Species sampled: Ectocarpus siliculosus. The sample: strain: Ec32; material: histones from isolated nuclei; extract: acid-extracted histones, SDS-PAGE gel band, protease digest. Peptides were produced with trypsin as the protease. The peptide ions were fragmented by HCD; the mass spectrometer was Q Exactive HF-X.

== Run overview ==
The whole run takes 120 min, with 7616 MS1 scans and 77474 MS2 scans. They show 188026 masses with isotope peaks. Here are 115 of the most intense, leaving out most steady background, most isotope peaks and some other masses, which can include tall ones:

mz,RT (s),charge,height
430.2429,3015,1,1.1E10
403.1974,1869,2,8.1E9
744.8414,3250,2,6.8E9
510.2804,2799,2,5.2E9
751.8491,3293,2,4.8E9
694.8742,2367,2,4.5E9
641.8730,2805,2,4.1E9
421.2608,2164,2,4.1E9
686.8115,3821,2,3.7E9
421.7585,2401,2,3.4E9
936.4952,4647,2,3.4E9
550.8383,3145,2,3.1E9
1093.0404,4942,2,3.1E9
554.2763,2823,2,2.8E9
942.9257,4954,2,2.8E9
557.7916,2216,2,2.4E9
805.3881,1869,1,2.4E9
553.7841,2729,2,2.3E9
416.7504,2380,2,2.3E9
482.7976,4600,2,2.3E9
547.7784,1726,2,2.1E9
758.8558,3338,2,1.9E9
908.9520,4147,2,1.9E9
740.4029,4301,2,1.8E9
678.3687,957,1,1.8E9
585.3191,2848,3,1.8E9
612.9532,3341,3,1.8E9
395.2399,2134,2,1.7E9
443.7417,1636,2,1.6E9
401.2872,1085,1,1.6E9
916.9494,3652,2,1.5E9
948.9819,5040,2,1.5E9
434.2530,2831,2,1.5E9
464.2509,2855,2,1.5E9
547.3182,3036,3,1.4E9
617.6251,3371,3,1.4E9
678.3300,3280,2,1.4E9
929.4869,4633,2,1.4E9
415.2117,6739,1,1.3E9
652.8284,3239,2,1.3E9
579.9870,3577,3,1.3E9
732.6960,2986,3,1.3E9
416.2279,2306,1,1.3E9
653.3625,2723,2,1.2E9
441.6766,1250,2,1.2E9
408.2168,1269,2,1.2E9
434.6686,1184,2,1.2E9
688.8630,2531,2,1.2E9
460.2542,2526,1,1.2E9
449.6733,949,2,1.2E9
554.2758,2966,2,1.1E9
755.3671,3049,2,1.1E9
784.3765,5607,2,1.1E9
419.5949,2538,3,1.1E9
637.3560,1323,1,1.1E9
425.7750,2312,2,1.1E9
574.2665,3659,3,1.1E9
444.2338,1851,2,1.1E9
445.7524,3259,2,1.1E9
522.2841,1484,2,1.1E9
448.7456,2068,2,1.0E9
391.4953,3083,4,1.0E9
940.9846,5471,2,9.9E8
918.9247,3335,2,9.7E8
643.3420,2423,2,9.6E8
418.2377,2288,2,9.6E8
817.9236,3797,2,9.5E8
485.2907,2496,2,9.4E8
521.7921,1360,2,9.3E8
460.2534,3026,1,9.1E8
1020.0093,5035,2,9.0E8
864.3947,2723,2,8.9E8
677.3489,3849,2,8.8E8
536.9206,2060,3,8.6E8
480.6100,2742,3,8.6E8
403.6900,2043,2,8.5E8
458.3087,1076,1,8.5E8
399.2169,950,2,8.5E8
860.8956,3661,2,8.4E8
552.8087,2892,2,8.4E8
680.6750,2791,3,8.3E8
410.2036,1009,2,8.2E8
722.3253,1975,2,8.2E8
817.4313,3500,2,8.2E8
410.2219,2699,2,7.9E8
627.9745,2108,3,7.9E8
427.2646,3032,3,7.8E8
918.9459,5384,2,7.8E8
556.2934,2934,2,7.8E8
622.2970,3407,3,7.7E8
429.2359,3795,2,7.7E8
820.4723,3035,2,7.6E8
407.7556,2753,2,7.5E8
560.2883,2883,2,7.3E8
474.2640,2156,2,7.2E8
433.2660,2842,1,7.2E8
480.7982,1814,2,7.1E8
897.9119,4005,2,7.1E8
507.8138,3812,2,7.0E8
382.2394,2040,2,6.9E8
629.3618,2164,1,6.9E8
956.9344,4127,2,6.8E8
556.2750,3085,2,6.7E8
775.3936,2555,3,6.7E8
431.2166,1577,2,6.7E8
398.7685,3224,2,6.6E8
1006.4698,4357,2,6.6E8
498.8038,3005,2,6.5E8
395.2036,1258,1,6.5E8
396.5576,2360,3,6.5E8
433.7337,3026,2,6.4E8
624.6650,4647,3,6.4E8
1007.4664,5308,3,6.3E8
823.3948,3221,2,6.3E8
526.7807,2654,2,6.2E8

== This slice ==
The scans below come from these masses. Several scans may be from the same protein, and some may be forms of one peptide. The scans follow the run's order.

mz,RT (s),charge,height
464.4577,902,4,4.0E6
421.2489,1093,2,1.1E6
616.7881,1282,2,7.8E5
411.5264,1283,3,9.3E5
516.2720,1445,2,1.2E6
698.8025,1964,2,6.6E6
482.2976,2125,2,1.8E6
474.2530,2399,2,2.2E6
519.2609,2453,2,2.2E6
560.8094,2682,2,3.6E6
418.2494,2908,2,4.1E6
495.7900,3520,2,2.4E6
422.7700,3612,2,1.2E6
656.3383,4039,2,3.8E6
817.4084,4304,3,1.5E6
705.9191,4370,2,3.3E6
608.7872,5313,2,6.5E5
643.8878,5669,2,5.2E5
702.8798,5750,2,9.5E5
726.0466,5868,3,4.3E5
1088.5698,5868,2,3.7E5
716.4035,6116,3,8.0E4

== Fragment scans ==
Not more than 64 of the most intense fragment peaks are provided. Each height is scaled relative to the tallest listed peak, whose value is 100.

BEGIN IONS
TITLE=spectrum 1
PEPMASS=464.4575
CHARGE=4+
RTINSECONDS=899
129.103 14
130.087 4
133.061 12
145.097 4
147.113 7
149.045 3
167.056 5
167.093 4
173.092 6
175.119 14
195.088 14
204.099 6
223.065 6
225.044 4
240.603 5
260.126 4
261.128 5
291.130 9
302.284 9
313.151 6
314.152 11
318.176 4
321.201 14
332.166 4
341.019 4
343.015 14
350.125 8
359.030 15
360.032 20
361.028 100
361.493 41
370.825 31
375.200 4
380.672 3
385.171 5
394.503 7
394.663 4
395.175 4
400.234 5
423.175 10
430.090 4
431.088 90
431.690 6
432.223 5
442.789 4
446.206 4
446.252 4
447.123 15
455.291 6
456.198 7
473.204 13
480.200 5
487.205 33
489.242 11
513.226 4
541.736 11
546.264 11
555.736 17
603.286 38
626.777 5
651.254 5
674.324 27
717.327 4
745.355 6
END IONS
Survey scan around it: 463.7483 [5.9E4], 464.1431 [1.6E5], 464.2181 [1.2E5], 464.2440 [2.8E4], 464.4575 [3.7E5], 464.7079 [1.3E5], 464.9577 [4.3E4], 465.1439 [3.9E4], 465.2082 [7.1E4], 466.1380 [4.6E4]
Fragment ions: no assignments
Shortlist: unassigned

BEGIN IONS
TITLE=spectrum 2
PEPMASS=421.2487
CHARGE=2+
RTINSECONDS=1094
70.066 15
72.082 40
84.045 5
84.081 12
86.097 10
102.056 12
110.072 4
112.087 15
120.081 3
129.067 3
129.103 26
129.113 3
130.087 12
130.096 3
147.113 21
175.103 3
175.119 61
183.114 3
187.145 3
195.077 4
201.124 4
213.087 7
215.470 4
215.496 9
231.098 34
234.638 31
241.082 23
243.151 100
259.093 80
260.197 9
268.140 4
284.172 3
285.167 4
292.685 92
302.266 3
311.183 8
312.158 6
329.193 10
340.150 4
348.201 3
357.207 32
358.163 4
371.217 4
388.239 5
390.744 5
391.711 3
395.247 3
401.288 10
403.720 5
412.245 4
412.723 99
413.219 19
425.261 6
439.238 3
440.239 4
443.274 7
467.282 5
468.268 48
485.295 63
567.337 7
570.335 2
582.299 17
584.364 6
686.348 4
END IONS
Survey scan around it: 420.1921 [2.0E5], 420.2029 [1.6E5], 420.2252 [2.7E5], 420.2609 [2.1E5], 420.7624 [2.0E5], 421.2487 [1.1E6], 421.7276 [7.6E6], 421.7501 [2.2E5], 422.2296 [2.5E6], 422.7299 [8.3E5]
Fragment ions: no assignments
Shortlist: unassigned

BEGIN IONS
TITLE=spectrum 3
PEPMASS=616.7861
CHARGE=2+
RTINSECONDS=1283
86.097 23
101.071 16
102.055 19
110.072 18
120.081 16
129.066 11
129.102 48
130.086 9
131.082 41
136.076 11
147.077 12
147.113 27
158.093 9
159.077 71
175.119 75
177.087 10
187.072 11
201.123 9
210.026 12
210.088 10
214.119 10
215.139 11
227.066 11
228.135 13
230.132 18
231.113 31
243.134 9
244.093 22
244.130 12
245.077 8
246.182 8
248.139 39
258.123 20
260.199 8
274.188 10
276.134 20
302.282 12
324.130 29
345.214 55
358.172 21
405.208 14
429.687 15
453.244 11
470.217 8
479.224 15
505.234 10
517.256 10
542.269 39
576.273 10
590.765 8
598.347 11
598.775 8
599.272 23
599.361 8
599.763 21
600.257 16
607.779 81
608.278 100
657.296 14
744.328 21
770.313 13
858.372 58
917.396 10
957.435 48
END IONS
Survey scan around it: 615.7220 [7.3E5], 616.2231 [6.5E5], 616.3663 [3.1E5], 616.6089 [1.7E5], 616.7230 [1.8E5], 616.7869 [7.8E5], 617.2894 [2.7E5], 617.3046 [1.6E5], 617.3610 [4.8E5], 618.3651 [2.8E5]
Fragment ions: a1 at 101.071, immonium E at 102.055, immonium H at 110.072, immonium F at 120.081, y1-NH3 at 158.093, y1 at 175.119, internal VN at 214.119, a2 at 248.139, b2-H2O at 258.123, b2 at 276.134, b3-NH3 at 358.172, y3 at 405.208, y7(2+) at 429.687, y8-H2O(2+) at 470.217, y8(2+) at 479.224, y4 at 542.269, b5 at 576.273, precursor-H2O(2+) at 607.779, precursor-NH3(2+) at 608.278, y5 at 657.296, y6 at 744.328, y7 at 858.372, y8 at 957.435
Shortlist:
1. QFVNSDHTER | very strong, 99%

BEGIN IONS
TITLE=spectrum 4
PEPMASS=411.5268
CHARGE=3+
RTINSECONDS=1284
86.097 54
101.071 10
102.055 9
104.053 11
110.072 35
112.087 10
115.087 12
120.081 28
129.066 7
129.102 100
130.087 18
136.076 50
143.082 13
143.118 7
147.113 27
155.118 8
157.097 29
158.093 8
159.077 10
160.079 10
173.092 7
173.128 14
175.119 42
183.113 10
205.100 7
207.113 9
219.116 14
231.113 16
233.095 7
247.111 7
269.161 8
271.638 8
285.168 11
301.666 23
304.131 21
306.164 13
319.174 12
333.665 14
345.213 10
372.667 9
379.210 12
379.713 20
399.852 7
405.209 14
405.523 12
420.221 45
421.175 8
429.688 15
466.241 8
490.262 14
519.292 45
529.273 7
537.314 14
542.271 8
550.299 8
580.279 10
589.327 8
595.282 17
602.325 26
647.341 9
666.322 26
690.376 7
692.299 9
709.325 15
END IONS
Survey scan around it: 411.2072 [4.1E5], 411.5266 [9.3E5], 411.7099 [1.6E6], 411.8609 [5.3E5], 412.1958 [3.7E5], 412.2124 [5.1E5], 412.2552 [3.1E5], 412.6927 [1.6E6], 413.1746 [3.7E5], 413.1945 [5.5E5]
The same neutral mass as scan 3, at another charge and at about the same time. The peaks in common include scan 3's y1, y3, y4 and y7(2+).
Fragment ions: a1 at 101.071, immonium E at 102.055, immonium H at 110.072, immonium R-NH3 at 112.087, immonium F at 120.081, y1-NH3 at 158.093, y1 at 175.119, y4(2+) at 271.638, y6(2+) at 372.667, y3 at 405.209, precursor-H2O(3+) at 405.523, y7-NH3(2+) at 421.175, y7(2+) at 429.688, y4 at 542.271
Shortlist:
1. QFVNSDHTER | very strong, 99%

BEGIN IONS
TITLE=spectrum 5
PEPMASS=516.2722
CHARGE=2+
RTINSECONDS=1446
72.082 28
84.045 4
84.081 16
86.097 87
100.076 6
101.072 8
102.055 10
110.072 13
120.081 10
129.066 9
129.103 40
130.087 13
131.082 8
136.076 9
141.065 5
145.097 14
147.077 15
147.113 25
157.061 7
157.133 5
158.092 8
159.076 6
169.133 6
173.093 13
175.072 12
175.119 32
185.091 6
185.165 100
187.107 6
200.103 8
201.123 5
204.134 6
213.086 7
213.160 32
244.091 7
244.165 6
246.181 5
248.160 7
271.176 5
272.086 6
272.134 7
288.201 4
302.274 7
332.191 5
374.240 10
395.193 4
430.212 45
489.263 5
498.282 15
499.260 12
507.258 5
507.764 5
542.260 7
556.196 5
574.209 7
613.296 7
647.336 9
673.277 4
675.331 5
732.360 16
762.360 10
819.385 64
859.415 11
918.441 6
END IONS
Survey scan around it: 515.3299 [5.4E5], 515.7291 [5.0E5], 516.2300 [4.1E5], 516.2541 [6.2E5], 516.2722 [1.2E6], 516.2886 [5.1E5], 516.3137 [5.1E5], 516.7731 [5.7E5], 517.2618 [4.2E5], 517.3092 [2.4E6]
Fragment ions: immonium V at 72.082, immonium E-H2O at 84.045, immonium K-NH3 at 84.081, immonium L/I at 86.097, internal GA-CO at 101.072, immonium E at 102.055, internal GA at 129.066, y1-H2O at 129.103, y1-NH3 at 130.087, y1 at 147.113, a2 at 185.165, internal VS at 187.107, b2 at 213.160, internal GGE at 244.091, y2 at 246.181, y4 at 374.240, y5 at 489.263, precursor-NH3(2+) at 507.764, y7 at 675.331, y9 at 819.385
Shortlist:
1. IVSGGEDGAVK | very strong, 99%

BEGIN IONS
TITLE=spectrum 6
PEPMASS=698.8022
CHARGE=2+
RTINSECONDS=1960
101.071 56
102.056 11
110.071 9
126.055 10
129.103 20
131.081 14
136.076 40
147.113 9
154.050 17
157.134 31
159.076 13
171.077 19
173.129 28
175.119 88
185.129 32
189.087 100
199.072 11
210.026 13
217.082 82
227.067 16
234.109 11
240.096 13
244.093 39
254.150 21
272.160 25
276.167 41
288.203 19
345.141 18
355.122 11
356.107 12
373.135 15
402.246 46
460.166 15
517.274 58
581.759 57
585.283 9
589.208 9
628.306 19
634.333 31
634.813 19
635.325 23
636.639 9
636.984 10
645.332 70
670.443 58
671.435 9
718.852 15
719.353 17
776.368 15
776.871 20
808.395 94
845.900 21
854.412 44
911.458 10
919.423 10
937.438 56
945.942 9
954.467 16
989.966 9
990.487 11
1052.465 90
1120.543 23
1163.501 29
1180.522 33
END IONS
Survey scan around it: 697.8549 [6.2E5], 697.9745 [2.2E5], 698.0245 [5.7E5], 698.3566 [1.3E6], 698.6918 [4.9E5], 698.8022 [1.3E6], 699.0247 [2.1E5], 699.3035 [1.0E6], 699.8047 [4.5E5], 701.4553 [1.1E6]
Fragment ions: immonium Q at 101.071, immonium E at 102.056, immonium Y at 136.076, y1 at 175.119, a2 at 189.087, b2-H2O at 199.072, b2 at 217.082, internal QD at 244.093, y2 at 288.203, b3 at 345.141, internal EQD-H2O at 355.122, internal EQD at 373.135, y3 at 402.246, b4 at 460.166, y4 at 517.274, y9-H2O(2+) at 581.759, b5 at 589.208, y5-NH3 at 628.306, y5 at 645.332, y6 at 808.395, y7-H2O at 919.423, y7 at 937.438, y8 at 1052.465, y9-NH3 at 1163.501, y9 at 1180.522
Shortlist:
1. SEQDEYQDNLR | very strong, 99%

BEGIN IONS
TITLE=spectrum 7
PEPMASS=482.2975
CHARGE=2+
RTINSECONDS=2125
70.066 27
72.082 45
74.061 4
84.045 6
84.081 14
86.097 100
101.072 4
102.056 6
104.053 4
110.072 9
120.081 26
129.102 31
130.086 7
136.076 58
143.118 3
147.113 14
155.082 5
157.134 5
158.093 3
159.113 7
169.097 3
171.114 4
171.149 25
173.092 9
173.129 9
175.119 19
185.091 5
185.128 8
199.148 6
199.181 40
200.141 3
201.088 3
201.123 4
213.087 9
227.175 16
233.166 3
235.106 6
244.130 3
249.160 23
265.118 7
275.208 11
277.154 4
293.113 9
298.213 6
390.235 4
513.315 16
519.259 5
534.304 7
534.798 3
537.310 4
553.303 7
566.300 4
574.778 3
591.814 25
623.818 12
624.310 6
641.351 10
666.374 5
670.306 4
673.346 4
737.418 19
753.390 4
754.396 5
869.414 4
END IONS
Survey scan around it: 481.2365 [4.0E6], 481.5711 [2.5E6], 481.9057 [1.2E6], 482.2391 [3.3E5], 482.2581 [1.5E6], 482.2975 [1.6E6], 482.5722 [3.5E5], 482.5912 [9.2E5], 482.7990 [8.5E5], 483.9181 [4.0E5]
Fragment ions: immonium K-NH3 at 84.081, immonium L/I at 86.097, y1-H2O at 129.102, y1-NH3 at 130.086, immonium Y at 136.076, y1 at 147.113, a2 at 199.181, b2 at 227.175, y2 at 275.208, y4(2+) at 277.154, b3 at 298.213, y3 at 390.235, y4 at 553.303, y6 at 737.418
Shortlist:
1. LLALYDKK | very strong, 99%

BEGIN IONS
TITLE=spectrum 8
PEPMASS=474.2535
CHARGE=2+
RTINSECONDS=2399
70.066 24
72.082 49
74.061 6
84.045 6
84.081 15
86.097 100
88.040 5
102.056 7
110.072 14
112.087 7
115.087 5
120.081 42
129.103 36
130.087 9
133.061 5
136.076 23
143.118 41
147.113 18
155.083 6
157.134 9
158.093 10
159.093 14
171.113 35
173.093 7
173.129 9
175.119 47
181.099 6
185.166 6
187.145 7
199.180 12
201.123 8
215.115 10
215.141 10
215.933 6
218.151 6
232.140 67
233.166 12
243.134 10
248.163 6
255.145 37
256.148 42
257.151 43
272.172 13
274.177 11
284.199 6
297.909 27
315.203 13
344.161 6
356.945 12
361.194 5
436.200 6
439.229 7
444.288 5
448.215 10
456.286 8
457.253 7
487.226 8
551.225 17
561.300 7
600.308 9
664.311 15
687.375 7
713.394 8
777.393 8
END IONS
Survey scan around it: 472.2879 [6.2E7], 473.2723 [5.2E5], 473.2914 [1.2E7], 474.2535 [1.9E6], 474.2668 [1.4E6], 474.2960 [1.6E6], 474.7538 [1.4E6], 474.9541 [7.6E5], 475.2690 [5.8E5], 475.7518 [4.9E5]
Fragment ions: immonium V at 72.082, immonium L/I at 86.097, immonium D at 88.040, immonium R-NH3 at 112.087, a2 at 143.118, y1-NH3 at 158.093, b2 at 171.113, y1 at 175.119, y2-NH3 at 215.115, y2 at 232.140, b3 at 284.199, y6 at 664.311, y7 at 777.393
Shortlist:
1. VALMSVDGR | very weak, 35%

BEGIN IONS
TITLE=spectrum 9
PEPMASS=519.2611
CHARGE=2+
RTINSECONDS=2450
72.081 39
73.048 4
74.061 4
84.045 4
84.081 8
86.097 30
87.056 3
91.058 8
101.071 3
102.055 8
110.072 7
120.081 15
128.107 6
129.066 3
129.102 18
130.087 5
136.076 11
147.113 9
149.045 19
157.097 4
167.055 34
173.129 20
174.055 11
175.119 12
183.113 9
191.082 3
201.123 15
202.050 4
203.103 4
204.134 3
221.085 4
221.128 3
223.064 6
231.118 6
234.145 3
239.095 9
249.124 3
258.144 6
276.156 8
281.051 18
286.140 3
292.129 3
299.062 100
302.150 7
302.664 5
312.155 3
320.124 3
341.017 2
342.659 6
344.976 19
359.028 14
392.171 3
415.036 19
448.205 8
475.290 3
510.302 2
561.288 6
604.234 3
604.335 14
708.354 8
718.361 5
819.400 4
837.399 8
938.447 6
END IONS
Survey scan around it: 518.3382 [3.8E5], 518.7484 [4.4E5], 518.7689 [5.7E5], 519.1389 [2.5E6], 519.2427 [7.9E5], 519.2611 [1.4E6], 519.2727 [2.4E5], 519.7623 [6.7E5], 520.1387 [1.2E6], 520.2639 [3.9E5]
Fragment ions: immonium V at 72.081, immonium T at 74.061, immonium E-H2O at 84.045, immonium K-NH3 at 84.081, immonium L/I at 86.097, immonium E at 102.055, immonium F at 120.081, y1-H2O at 129.102, y1-NH3 at 130.087, y1 at 147.113, a2 at 173.129, b2-H2O at 183.113, b2 at 201.123, y2-H2O at 258.144, y2 at 276.156, internal LGD at 286.140, b3-H2O at 312.155, y4 at 448.205, y5 at 561.288, y6 at 708.354, y7 at 837.399, y8 at 938.447
Shortlist:
1. VTEFLGDEK | very strong, 99%

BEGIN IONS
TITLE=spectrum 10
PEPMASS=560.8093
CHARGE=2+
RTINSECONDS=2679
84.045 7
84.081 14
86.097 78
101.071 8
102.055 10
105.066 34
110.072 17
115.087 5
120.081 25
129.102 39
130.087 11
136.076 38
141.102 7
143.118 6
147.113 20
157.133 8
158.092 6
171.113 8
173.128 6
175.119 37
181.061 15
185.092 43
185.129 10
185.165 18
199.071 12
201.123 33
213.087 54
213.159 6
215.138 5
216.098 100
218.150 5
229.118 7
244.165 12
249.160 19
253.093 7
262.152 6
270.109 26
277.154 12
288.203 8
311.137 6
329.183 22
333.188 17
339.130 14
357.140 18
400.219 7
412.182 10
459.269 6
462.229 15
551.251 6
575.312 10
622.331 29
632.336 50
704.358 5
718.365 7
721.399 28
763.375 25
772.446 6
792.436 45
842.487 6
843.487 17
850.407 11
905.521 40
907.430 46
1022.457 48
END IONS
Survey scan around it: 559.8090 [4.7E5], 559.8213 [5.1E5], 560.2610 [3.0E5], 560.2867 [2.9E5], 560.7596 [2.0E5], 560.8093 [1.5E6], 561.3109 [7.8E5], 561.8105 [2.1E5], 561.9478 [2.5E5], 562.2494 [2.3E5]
Fragment ions: immonium Q-NH3 at 84.045, immonium L/I at 86.097, immonium Q at 101.071, immonium Y at 136.076, y1-NH3 at 158.092, y1 at 175.119, b2-NH3 at 199.071, b2 at 216.098, b3 at 329.183, b4 at 400.219, y4 at 459.269, y5 at 622.331, y6 at 721.399, y7 at 792.436, y8 at 905.521
Shortlist:
1. SQLAVYNVAR | very strong, 99%

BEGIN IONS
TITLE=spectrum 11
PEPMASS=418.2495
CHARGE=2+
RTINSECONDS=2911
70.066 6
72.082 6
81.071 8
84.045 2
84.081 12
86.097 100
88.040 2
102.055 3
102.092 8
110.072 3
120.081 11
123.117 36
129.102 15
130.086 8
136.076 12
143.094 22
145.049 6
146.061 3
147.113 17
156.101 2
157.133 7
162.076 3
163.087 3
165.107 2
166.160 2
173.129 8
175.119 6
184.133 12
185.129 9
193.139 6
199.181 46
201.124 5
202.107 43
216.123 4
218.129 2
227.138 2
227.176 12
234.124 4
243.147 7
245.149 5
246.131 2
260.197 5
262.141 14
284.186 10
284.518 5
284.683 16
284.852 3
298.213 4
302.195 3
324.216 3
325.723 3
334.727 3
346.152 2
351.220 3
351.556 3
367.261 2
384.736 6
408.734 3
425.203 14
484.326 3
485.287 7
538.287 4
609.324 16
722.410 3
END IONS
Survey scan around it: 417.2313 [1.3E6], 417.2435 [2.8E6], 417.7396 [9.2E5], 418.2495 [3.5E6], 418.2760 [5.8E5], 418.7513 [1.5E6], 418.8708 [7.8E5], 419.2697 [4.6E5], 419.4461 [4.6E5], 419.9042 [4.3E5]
Against scan 7, this peptide measures about 128.10 Da lighter. The peaks in common include scan 7's b2, b3 and y1. Shifted by that mass: that scan's y3 to 262.141 (y2 here), y4 to 425.203 (y3 here), y6 to 609.324 (y5 here).
Fragment ions: immonium K-NH3 at 84.081, immonium L/I at 86.097, immonium D at 88.040, y1-H2O at 129.102, y1-NH3 at 130.086, immonium Y at 136.076, y1 at 147.113, internal LA-CO at 157.133, internal LA at 185.129, a2 at 199.181, b2 at 227.176, y2 at 262.141, b3 at 298.213, y3 at 425.203, y4 at 538.287, y5 at 609.324, y6 at 722.410
Shortlist:
1. LLALYDK | very strong, 99%

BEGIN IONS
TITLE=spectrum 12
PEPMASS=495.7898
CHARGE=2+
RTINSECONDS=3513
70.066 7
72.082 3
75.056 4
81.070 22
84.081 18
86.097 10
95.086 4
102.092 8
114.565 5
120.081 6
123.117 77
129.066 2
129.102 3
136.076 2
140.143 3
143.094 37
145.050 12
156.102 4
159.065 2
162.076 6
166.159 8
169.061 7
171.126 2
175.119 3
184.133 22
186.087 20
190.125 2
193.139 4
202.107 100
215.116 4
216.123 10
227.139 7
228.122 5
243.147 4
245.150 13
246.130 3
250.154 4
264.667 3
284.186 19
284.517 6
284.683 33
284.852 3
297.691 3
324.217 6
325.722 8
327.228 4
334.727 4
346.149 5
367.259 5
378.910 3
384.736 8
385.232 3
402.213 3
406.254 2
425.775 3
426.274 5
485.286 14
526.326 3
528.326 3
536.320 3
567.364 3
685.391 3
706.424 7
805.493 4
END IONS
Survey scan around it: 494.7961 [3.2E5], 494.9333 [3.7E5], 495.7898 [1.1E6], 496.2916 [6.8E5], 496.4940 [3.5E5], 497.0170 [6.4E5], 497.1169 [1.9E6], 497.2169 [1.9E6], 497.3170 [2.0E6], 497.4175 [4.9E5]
Fragment ions: immonium V at 72.082, immonium L/I at 86.097, immonium F at 120.081, b2-NH3 at 169.061, y1 at 175.119, b2 at 186.087, y4 at 536.320, y6 at 706.424, y7 at 805.493
Shortlist:
1. GQVGLLFTR | strong, 90%

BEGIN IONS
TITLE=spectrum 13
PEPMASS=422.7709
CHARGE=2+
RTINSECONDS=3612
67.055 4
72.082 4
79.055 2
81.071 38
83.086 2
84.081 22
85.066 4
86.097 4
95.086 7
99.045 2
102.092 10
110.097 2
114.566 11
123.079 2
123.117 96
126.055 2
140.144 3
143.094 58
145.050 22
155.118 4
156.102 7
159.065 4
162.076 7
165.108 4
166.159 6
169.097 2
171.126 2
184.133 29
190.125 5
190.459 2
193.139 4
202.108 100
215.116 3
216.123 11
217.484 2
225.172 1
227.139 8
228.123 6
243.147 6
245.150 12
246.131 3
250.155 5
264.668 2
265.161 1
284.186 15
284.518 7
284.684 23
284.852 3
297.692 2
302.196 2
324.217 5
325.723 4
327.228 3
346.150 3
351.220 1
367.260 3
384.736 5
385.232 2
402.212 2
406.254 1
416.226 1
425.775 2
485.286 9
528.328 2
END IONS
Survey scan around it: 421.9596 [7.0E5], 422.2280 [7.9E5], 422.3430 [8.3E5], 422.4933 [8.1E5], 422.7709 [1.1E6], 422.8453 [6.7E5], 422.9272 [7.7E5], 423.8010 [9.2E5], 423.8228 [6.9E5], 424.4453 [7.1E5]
Fragment ions: immonium V at 72.082, immonium K-NH3 at 84.081, immonium L/I at 86.097, b5 at 528.328
Shortlist:
1. VMILALGK | weak, 60%

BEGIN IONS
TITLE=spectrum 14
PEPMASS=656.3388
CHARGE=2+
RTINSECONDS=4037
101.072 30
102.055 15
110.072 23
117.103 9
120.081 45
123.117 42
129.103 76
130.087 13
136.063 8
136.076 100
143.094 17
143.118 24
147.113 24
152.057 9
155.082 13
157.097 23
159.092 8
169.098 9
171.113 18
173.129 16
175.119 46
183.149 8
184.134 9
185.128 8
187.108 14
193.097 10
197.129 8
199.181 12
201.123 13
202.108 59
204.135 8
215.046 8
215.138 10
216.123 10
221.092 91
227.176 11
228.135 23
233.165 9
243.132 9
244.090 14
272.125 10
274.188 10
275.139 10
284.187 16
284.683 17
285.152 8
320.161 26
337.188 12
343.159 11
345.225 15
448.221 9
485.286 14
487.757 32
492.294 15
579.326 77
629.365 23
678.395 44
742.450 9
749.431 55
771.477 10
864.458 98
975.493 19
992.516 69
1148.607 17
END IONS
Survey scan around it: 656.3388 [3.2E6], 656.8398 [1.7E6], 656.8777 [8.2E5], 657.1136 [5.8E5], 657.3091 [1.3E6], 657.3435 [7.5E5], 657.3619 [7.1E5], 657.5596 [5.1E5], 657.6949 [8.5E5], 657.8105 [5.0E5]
Fragment ions: immonium Q at 101.072, immonium F at 120.081, internal GV-CO at 129.103, immonium Y at 136.076, internal AV-CO at 143.118, internal GV at 157.097, internal VS-H2O at 169.098, internal AV at 171.113, y1 at 175.119, internal VS at 187.108, a2 at 193.097, b2 at 221.092, internal VQ at 228.135, y2 at 274.188, b3 at 320.161, internal VQD at 343.159, y3 at 345.225, b4 at 448.221, y9-H2O(2+) at 487.757, y4 at 492.294, y5 at 579.326, y6 at 678.395, y7 at 749.431, y8 at 864.458, y9-NH3 at 975.493, y9 at 992.516, y11 at 1148.607
Shortlist:
1. YGVQDAVSFAVR | very strong, 99%

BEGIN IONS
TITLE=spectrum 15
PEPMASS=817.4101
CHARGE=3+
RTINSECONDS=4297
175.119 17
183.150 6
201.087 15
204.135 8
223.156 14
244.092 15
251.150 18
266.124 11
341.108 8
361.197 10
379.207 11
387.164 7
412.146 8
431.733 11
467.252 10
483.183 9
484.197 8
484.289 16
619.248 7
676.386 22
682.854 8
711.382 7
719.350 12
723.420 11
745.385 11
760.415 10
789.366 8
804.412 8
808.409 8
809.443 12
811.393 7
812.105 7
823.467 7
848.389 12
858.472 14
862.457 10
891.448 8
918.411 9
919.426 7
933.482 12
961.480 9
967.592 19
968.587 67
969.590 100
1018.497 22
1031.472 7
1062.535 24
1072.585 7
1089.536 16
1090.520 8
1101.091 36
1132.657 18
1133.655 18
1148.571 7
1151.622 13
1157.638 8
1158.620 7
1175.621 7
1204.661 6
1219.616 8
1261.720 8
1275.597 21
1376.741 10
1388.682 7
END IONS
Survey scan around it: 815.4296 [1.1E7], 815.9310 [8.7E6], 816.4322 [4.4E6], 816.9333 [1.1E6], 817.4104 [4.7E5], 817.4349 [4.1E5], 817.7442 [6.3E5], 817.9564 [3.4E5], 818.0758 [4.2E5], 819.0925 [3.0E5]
Fragment ions: y2 at 204.135, b2 at 266.124, b3-H2O at 361.197, b3 at 379.207, internal WAE at 387.164, b7(2+) at 431.733, b8(2+) at 467.252, b6 at 676.386, y7 at 719.350, b14(2+) at 745.385, y8 at 848.389, b7 at 862.457, y9 at 961.480, y10 at 1018.497, b9 at 1062.535, y11 at 1089.536, y22-NH3(2+) at 1148.571, b10 at 1175.621, y13 at 1275.597, y14 at 1388.682
Shortlist:
1. HQLPSIWAELGEAGLESGHAYGK | very strong, 99%

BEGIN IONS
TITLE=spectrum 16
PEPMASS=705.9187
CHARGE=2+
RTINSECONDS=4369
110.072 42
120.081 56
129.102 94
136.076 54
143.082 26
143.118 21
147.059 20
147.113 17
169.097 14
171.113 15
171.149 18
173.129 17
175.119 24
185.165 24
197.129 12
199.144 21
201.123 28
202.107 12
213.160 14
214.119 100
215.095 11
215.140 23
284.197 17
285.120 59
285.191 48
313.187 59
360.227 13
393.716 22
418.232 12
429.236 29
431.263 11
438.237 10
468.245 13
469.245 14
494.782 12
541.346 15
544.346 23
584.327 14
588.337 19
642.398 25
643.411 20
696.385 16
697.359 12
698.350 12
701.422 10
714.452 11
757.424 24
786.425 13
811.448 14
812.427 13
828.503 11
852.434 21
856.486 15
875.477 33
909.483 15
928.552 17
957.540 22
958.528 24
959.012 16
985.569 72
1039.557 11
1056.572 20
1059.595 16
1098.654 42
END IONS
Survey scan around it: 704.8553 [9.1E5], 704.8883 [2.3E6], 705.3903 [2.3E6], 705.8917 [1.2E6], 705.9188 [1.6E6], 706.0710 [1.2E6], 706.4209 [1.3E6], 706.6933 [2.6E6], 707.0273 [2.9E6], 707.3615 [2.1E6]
Fragment ions: y1-H2O at 129.102, b2 at 143.082, y1 at 147.113, y2-NH3 at 201.123, b3 at 214.119, internal AVI at 284.197, a4 at 285.191, b4 at 313.187, y4 at 418.232, y6 at 588.337, y7 at 701.422, y10 at 928.552, y11 at 985.569, y12 at 1098.654
Shortlist:
1. AAAVIGGGLLGLEAAK | very strong, 99%
Likely interfering peptide: RALAAGYTALAVTVDTPVLGR [z=3] - y1 at 175.119, y5 at 541.346, y6 at 642.398, y7 at 757.424, y8 at 856.486, b9 at 875.477, y9 at 957.540, b11 at 1059.595

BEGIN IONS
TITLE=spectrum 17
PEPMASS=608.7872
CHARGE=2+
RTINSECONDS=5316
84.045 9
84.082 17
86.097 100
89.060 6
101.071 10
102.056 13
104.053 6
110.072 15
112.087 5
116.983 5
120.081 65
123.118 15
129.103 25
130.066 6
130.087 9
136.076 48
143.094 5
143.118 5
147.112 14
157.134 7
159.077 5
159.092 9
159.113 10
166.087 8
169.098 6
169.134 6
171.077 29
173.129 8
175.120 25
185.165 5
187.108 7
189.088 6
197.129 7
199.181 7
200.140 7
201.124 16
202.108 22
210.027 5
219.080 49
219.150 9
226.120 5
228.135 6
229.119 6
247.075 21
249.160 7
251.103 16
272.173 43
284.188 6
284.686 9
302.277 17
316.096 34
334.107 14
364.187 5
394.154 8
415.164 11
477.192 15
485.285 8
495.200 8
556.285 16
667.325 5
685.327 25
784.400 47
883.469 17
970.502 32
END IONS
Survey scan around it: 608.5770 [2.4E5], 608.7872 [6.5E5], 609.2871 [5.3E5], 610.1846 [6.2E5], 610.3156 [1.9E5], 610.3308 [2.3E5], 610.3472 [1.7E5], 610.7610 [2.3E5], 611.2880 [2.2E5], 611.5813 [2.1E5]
Fragment ions: immonium E-H2O at 84.045, immonium E at 102.056, immonium M at 104.053, immonium R-NH3 at 112.087, immonium F at 120.081, y1 at 175.120, a2 at 219.080, b2 at 247.075, b3-H2O at 316.096, b3 at 334.107, b4-H2O at 415.164, y4 at 556.285, y5-H2O at 667.325, y5 at 685.327, y6 at 784.400, y7 at 883.469, y8 at 970.502
Shortlist:
1. DMSVVESFFR | very strong, 99%

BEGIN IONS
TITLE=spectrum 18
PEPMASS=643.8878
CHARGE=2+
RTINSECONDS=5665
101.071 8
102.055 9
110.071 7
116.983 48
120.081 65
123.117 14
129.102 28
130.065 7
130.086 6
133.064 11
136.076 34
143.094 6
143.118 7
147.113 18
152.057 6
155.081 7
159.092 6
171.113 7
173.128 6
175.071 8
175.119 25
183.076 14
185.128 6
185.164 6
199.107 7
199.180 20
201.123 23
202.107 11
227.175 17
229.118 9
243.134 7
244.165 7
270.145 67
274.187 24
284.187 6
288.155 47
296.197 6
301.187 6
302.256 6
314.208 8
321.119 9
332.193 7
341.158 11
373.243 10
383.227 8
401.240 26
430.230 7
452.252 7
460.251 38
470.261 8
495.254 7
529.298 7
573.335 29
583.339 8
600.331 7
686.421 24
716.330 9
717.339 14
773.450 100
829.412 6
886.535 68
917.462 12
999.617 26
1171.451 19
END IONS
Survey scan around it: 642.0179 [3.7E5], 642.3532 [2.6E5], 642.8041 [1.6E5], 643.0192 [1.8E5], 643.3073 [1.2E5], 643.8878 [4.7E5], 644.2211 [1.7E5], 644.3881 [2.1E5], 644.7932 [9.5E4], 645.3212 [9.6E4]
Fragment ions: immonium E at 102.055, internal LG-CO at 143.118, internal LG at 171.113, internal SL-CO at 173.128, b2 at 175.071, y1 at 175.119, internal LL-CO at 199.180, internal SL at 201.123, internal LL at 227.175, internal EV at 229.118, b3-H2O at 270.145, y2 at 274.187, b3 at 288.155, internal SLL-H2O at 296.197, internal SLL at 314.208, a4 at 373.243, b4-H2O at 383.227, b4 at 401.240, y4 at 460.251, y5 at 573.335, b6-H2O at 583.339, y6 at 686.421, y7 at 773.450, y8 at 886.535, y9 at 999.617
Shortlist:
1. SSLLLSLLGEVR | very strong, 99%

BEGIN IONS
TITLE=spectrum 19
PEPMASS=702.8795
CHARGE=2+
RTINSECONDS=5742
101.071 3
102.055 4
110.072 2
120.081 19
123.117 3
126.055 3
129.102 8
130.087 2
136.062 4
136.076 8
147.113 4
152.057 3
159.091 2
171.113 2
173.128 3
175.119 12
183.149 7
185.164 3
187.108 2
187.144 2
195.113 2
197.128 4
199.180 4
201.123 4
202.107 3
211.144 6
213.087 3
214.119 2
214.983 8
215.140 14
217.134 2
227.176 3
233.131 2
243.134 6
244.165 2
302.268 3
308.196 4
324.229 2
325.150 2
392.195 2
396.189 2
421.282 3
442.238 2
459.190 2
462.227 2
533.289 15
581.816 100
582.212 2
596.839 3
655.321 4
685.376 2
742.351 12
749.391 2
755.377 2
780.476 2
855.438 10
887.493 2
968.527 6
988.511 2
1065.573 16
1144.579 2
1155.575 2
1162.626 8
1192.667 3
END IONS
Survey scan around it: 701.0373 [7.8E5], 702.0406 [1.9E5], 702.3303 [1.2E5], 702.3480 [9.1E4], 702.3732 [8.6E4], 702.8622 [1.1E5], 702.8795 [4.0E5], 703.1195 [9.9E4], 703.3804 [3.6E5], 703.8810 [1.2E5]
Fragment ions: a1 at 102.055, immonium F at 120.081, internal LS-CO at 173.128, y1 at 175.119, internal IP-CO at 183.149, internal PP at 195.113, internal LL-CO at 199.180, internal LS at 201.123, internal IP at 211.144, a2 at 215.140, internal LL at 227.176, b2 at 243.134, internal IPP at 308.196, internal PLL at 324.229, internal IPPL at 421.282, y9(2+) at 533.289, y10(2+) at 581.816, y5 at 655.321, y6 at 742.351, y7 at 855.438, y8 at 968.527, y9 at 1065.573, y10 at 1162.626
Shortlist:
1. EIPPLLSGFFER | very strong, 99%

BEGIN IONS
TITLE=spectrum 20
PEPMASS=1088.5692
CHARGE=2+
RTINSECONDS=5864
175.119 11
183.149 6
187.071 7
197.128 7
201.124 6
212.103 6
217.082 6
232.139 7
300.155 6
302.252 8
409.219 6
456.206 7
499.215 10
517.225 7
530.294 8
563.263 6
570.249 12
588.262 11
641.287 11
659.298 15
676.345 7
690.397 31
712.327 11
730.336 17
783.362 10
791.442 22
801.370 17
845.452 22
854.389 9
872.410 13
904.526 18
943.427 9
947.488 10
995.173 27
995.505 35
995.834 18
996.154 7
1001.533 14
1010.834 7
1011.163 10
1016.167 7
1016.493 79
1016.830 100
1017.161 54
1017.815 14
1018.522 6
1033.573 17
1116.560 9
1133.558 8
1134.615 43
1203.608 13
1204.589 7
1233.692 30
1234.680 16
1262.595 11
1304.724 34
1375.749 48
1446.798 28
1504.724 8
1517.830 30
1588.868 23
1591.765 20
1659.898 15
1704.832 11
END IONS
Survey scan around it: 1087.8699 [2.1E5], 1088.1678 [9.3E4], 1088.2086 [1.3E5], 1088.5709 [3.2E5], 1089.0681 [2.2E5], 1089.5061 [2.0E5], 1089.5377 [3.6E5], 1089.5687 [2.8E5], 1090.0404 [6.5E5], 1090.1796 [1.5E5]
Fragment ions: y1 at 175.119, internal VT at 201.124, b2 at 217.082, y3 at 409.219, b6-H2O at 499.215, b6 at 517.225, b7-H2O at 570.249, b7 at 588.262, b8-H2O at 641.287, b8 at 659.298, y6 at 690.397, b9-H2O at 712.327, b9 at 730.336, b10-H2O at 783.362, y7 at 791.442, b10 at 801.370, b11 at 872.410, y8 at 904.526, y9 at 1033.573, y10 at 1134.615, y11 at 1233.692, y12 at 1304.724, y13 at 1375.749, y14 at 1446.798, y15 at 1517.830, y16 at 1588.868, y17 at 1659.898
Shortlist:
1. TDTGAAAAAAAAVTELTPLASFR | very strong, 99%

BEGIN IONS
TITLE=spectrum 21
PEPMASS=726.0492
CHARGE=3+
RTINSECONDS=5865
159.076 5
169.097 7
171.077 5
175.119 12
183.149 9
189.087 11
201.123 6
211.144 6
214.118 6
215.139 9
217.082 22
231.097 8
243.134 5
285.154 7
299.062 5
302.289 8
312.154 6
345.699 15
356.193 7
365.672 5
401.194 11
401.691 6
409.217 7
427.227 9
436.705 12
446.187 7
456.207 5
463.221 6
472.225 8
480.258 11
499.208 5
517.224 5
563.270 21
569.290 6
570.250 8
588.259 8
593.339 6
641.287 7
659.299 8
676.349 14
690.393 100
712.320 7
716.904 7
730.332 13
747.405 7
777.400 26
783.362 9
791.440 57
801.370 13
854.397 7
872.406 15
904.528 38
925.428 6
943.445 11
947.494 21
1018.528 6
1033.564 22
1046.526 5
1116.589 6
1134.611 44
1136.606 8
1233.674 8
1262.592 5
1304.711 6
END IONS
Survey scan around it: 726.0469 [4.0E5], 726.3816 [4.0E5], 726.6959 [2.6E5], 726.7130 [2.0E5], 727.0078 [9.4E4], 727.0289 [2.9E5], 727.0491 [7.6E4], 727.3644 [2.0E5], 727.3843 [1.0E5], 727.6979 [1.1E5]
Same neutral mass as scan 20, in a different charge state and at about the same time. Shared peaks include scan 20's y3, y6, y7, y8, y9, y10, y11 and y12.
Fragment ions: internal TG at 159.076, y1 at 175.119, internal PL-CO at 183.149, a2 at 189.087, internal VT at 201.123, internal PL at 211.144, internal AAA at 214.118, internal LT at 215.139, b2 at 217.082, internal TE at 231.097, internal EL at 243.134, internal AAAA at 285.154, y6(2+) at 345.699, y3 at 409.217, b5 at 446.187, y4 at 480.258, b6-H2O at 499.208, b6 at 517.224, b7-H2O at 570.250, b7 at 588.259, y5 at 593.339, b8-H2O at 641.287, b8 at 659.299, y6 at 690.393, b9-H2O at 712.320, b9 at 730.332, b10-H2O at 783.362, y7 at 791.440, b10 at 801.370, b11-H2O at 854.397, b11 at 872.406, y8 at 904.528, b12-H2O at 925.428, b12 at 943.445, y9 at 1033.564, y10-H2O at 1116.589, y10 at 1134.611, y11 at 1233.674, y12 at 1304.711
Shortlist:
1. TDTGAAAAAAAAVTELTPLASFR | very strong, 99%

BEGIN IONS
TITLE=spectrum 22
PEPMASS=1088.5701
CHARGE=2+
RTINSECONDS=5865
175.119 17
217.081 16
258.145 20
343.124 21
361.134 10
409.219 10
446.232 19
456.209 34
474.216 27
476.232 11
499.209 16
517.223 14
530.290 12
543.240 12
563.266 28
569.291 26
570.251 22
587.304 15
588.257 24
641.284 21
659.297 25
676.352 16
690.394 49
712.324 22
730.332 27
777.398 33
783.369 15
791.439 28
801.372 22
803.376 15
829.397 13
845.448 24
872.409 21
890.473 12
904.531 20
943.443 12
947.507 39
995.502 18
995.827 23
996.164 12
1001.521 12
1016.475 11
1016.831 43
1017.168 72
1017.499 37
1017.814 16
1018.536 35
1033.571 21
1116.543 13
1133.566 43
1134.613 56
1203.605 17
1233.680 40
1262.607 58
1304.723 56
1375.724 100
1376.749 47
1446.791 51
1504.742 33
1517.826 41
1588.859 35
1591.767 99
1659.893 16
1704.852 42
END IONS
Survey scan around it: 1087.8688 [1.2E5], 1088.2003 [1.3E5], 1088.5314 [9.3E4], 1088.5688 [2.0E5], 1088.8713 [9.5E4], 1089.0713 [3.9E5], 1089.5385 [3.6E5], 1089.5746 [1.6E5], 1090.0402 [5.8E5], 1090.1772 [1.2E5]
The same neutral mass as scan 21, at another charge and at about the same time. Recurring here: that scan's y3, y6, y7, y8, y9, y10, y11 and y12.
Fragment ions: y1 at 175.119, b2 at 217.081, y3 at 409.219, b6-H2O at 499.209, b6 at 517.223, b7-H2O at 570.251, b7 at 588.257, b8-H2O at 641.284, b8 at 659.297, y6 at 690.394, b9-H2O at 712.324, b9 at 730.332, y7 at 791.439, b10 at 801.372, b11 at 872.409, y8 at 904.531, b12 at 943.443, y9 at 1033.571, y10 at 1134.613, y11 at 1233.680, y12 at 1304.723, y14 at 1446.791, y15 at 1517.826, y16 at 1588.859, y17 at 1659.893
Shortlist:
1. TDTGAAAAAAAAVTELTPLASFR | very strong, 99%

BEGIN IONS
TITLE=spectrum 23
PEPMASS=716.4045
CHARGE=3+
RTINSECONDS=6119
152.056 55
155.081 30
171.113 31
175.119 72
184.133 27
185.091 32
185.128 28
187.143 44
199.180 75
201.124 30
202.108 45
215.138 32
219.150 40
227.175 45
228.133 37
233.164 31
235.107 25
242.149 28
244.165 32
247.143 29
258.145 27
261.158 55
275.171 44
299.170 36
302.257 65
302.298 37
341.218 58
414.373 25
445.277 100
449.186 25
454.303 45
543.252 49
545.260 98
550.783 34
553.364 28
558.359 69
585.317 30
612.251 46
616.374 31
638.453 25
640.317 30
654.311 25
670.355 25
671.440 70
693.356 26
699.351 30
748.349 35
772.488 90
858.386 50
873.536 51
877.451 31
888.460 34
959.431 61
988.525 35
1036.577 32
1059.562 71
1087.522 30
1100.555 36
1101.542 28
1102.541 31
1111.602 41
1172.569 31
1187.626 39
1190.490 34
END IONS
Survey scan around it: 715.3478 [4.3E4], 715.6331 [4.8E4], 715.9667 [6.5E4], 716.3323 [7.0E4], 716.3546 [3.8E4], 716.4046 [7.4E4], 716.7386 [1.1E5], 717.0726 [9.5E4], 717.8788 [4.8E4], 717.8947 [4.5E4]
Fragment ions: a2 at 199.180, b2 at 227.175, internal LGG at 228.133, y2-NH3 at 258.145, y2 at 275.171, internal GLQ at 299.170, b4 at 341.218, y4 at 445.277, b5 at 454.303, y5 at 558.359, y6 at 671.440, y7 at 772.488, y8 at 873.536, b12 at 1111.602
Shortlist:
1. LLGGILVGDASDYTTLLGLQK | very strong, 99%

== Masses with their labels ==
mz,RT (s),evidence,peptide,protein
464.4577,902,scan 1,unknown,-
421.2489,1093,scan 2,unknown,-
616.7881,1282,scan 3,QFVNSDHTER,Nitrite reductase [NAD(P)H] (D7FTB4)
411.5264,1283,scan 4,QFVNSDHTER,Nitrite reductase [NAD(P)H] (D7FTB4)
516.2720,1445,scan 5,IVSGGEDGAVK,Ribosome biogenesis protein WDR12 homolog (D8LI35)
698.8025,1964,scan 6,SEQDEYQDNLR,Large ribosomal subunit protein uL10-like insertion domain-containing protein (D7G6X6)
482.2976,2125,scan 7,LLALYDKK,Large ribosomal subunit protein uL10-like insertion domain-containing protein (D7G6X6)
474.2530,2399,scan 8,VALMSVDGR (only a guess),"Uncharacterized protein (D7G1Q3), if the peptide is right"
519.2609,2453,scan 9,VTEFLGDEK,Nitrite reductase [NAD(P)H] (D7FTB4)
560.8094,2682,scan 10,SQLAVYNVAR,Nitrite reductase [NAD(P)H] (D7FTB4)
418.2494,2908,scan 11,LLALYDK,Large ribosomal subunit protein uL10-like insertion domain-containing protein (D7G6X6)
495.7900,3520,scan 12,GQVGLLFTR,Large ribosomal subunit protein uL10-like insertion domain-containing protein (D7G6X6)
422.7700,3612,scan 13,VMILALGK (uncertain),"Large ribosomal subunit protein uL10-like insertion domain-containing protein (D7G6X6), if the peptide is right"
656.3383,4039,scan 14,YGVQDAVSFAVR,Nitrite reductase [NAD(P)H] (D7FTB4)
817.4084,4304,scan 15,HQLPSIWAELGEAGLESGHAYGK,Nitrite reductase [NAD(P)H] (D7FTB4)
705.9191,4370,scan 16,AAAVIGGGLLGLEAAK,Nitrite reductase [NAD(P)H] (D7FTB4)
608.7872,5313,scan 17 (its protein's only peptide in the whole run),DMSVVESFFR,non-specific serine/threonine protein kinase (D7FKT3) (rests on one peptide)
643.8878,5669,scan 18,SSLLLSLLGEVR,Uncharacterized protein (D7G1Q3)
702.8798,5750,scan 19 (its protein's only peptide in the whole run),EIPPLLSGFFER,SH3 domain-containing protein (D7G521) (rests on one peptide)
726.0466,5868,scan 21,TDTGAAAAAAAAVTELTPLASFR,Ribosome biogenesis protein WDR12 homolog (D8LI35)
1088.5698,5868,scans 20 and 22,TDTGAAAAAAAAVTELTPLASFR,Ribosome biogenesis protein WDR12 homolog (D8LI35)
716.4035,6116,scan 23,LLGGILVGDASDYTTLLGLQK,Nitrite reductase [NAD(P)H] (D7FTB4)

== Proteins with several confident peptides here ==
- Scans 3, 4, 9, 10, 14, 15, 16 and 23: 7 peptides of Nitrite reductase [NAD(P)H] (Esi_0249_0028, D7FTB4). These scans cover residues 163-178, 226-234, 386-406, 630-652, 668-679, 828-837 and 901-910 of its 1035 residues.
- Scans 5, 20, 21 and 22: 2 peptides of Ribosome biogenesis protein WDR12 homolog (Esi_0201_0039, D8LI35). These scans cover residues 266-288 and 445-455 of its 465 residues.
- Scans 6, 7, 11 and 12: 4 peptides of Large ribosomal subunit protein uL10-like insertion domain-containing protein (Esi_0008_0075, D7G6X6). These scans cover residues 81-91, 99-107 and 190-197 of its 228 residues. Scan 13 may belong here too.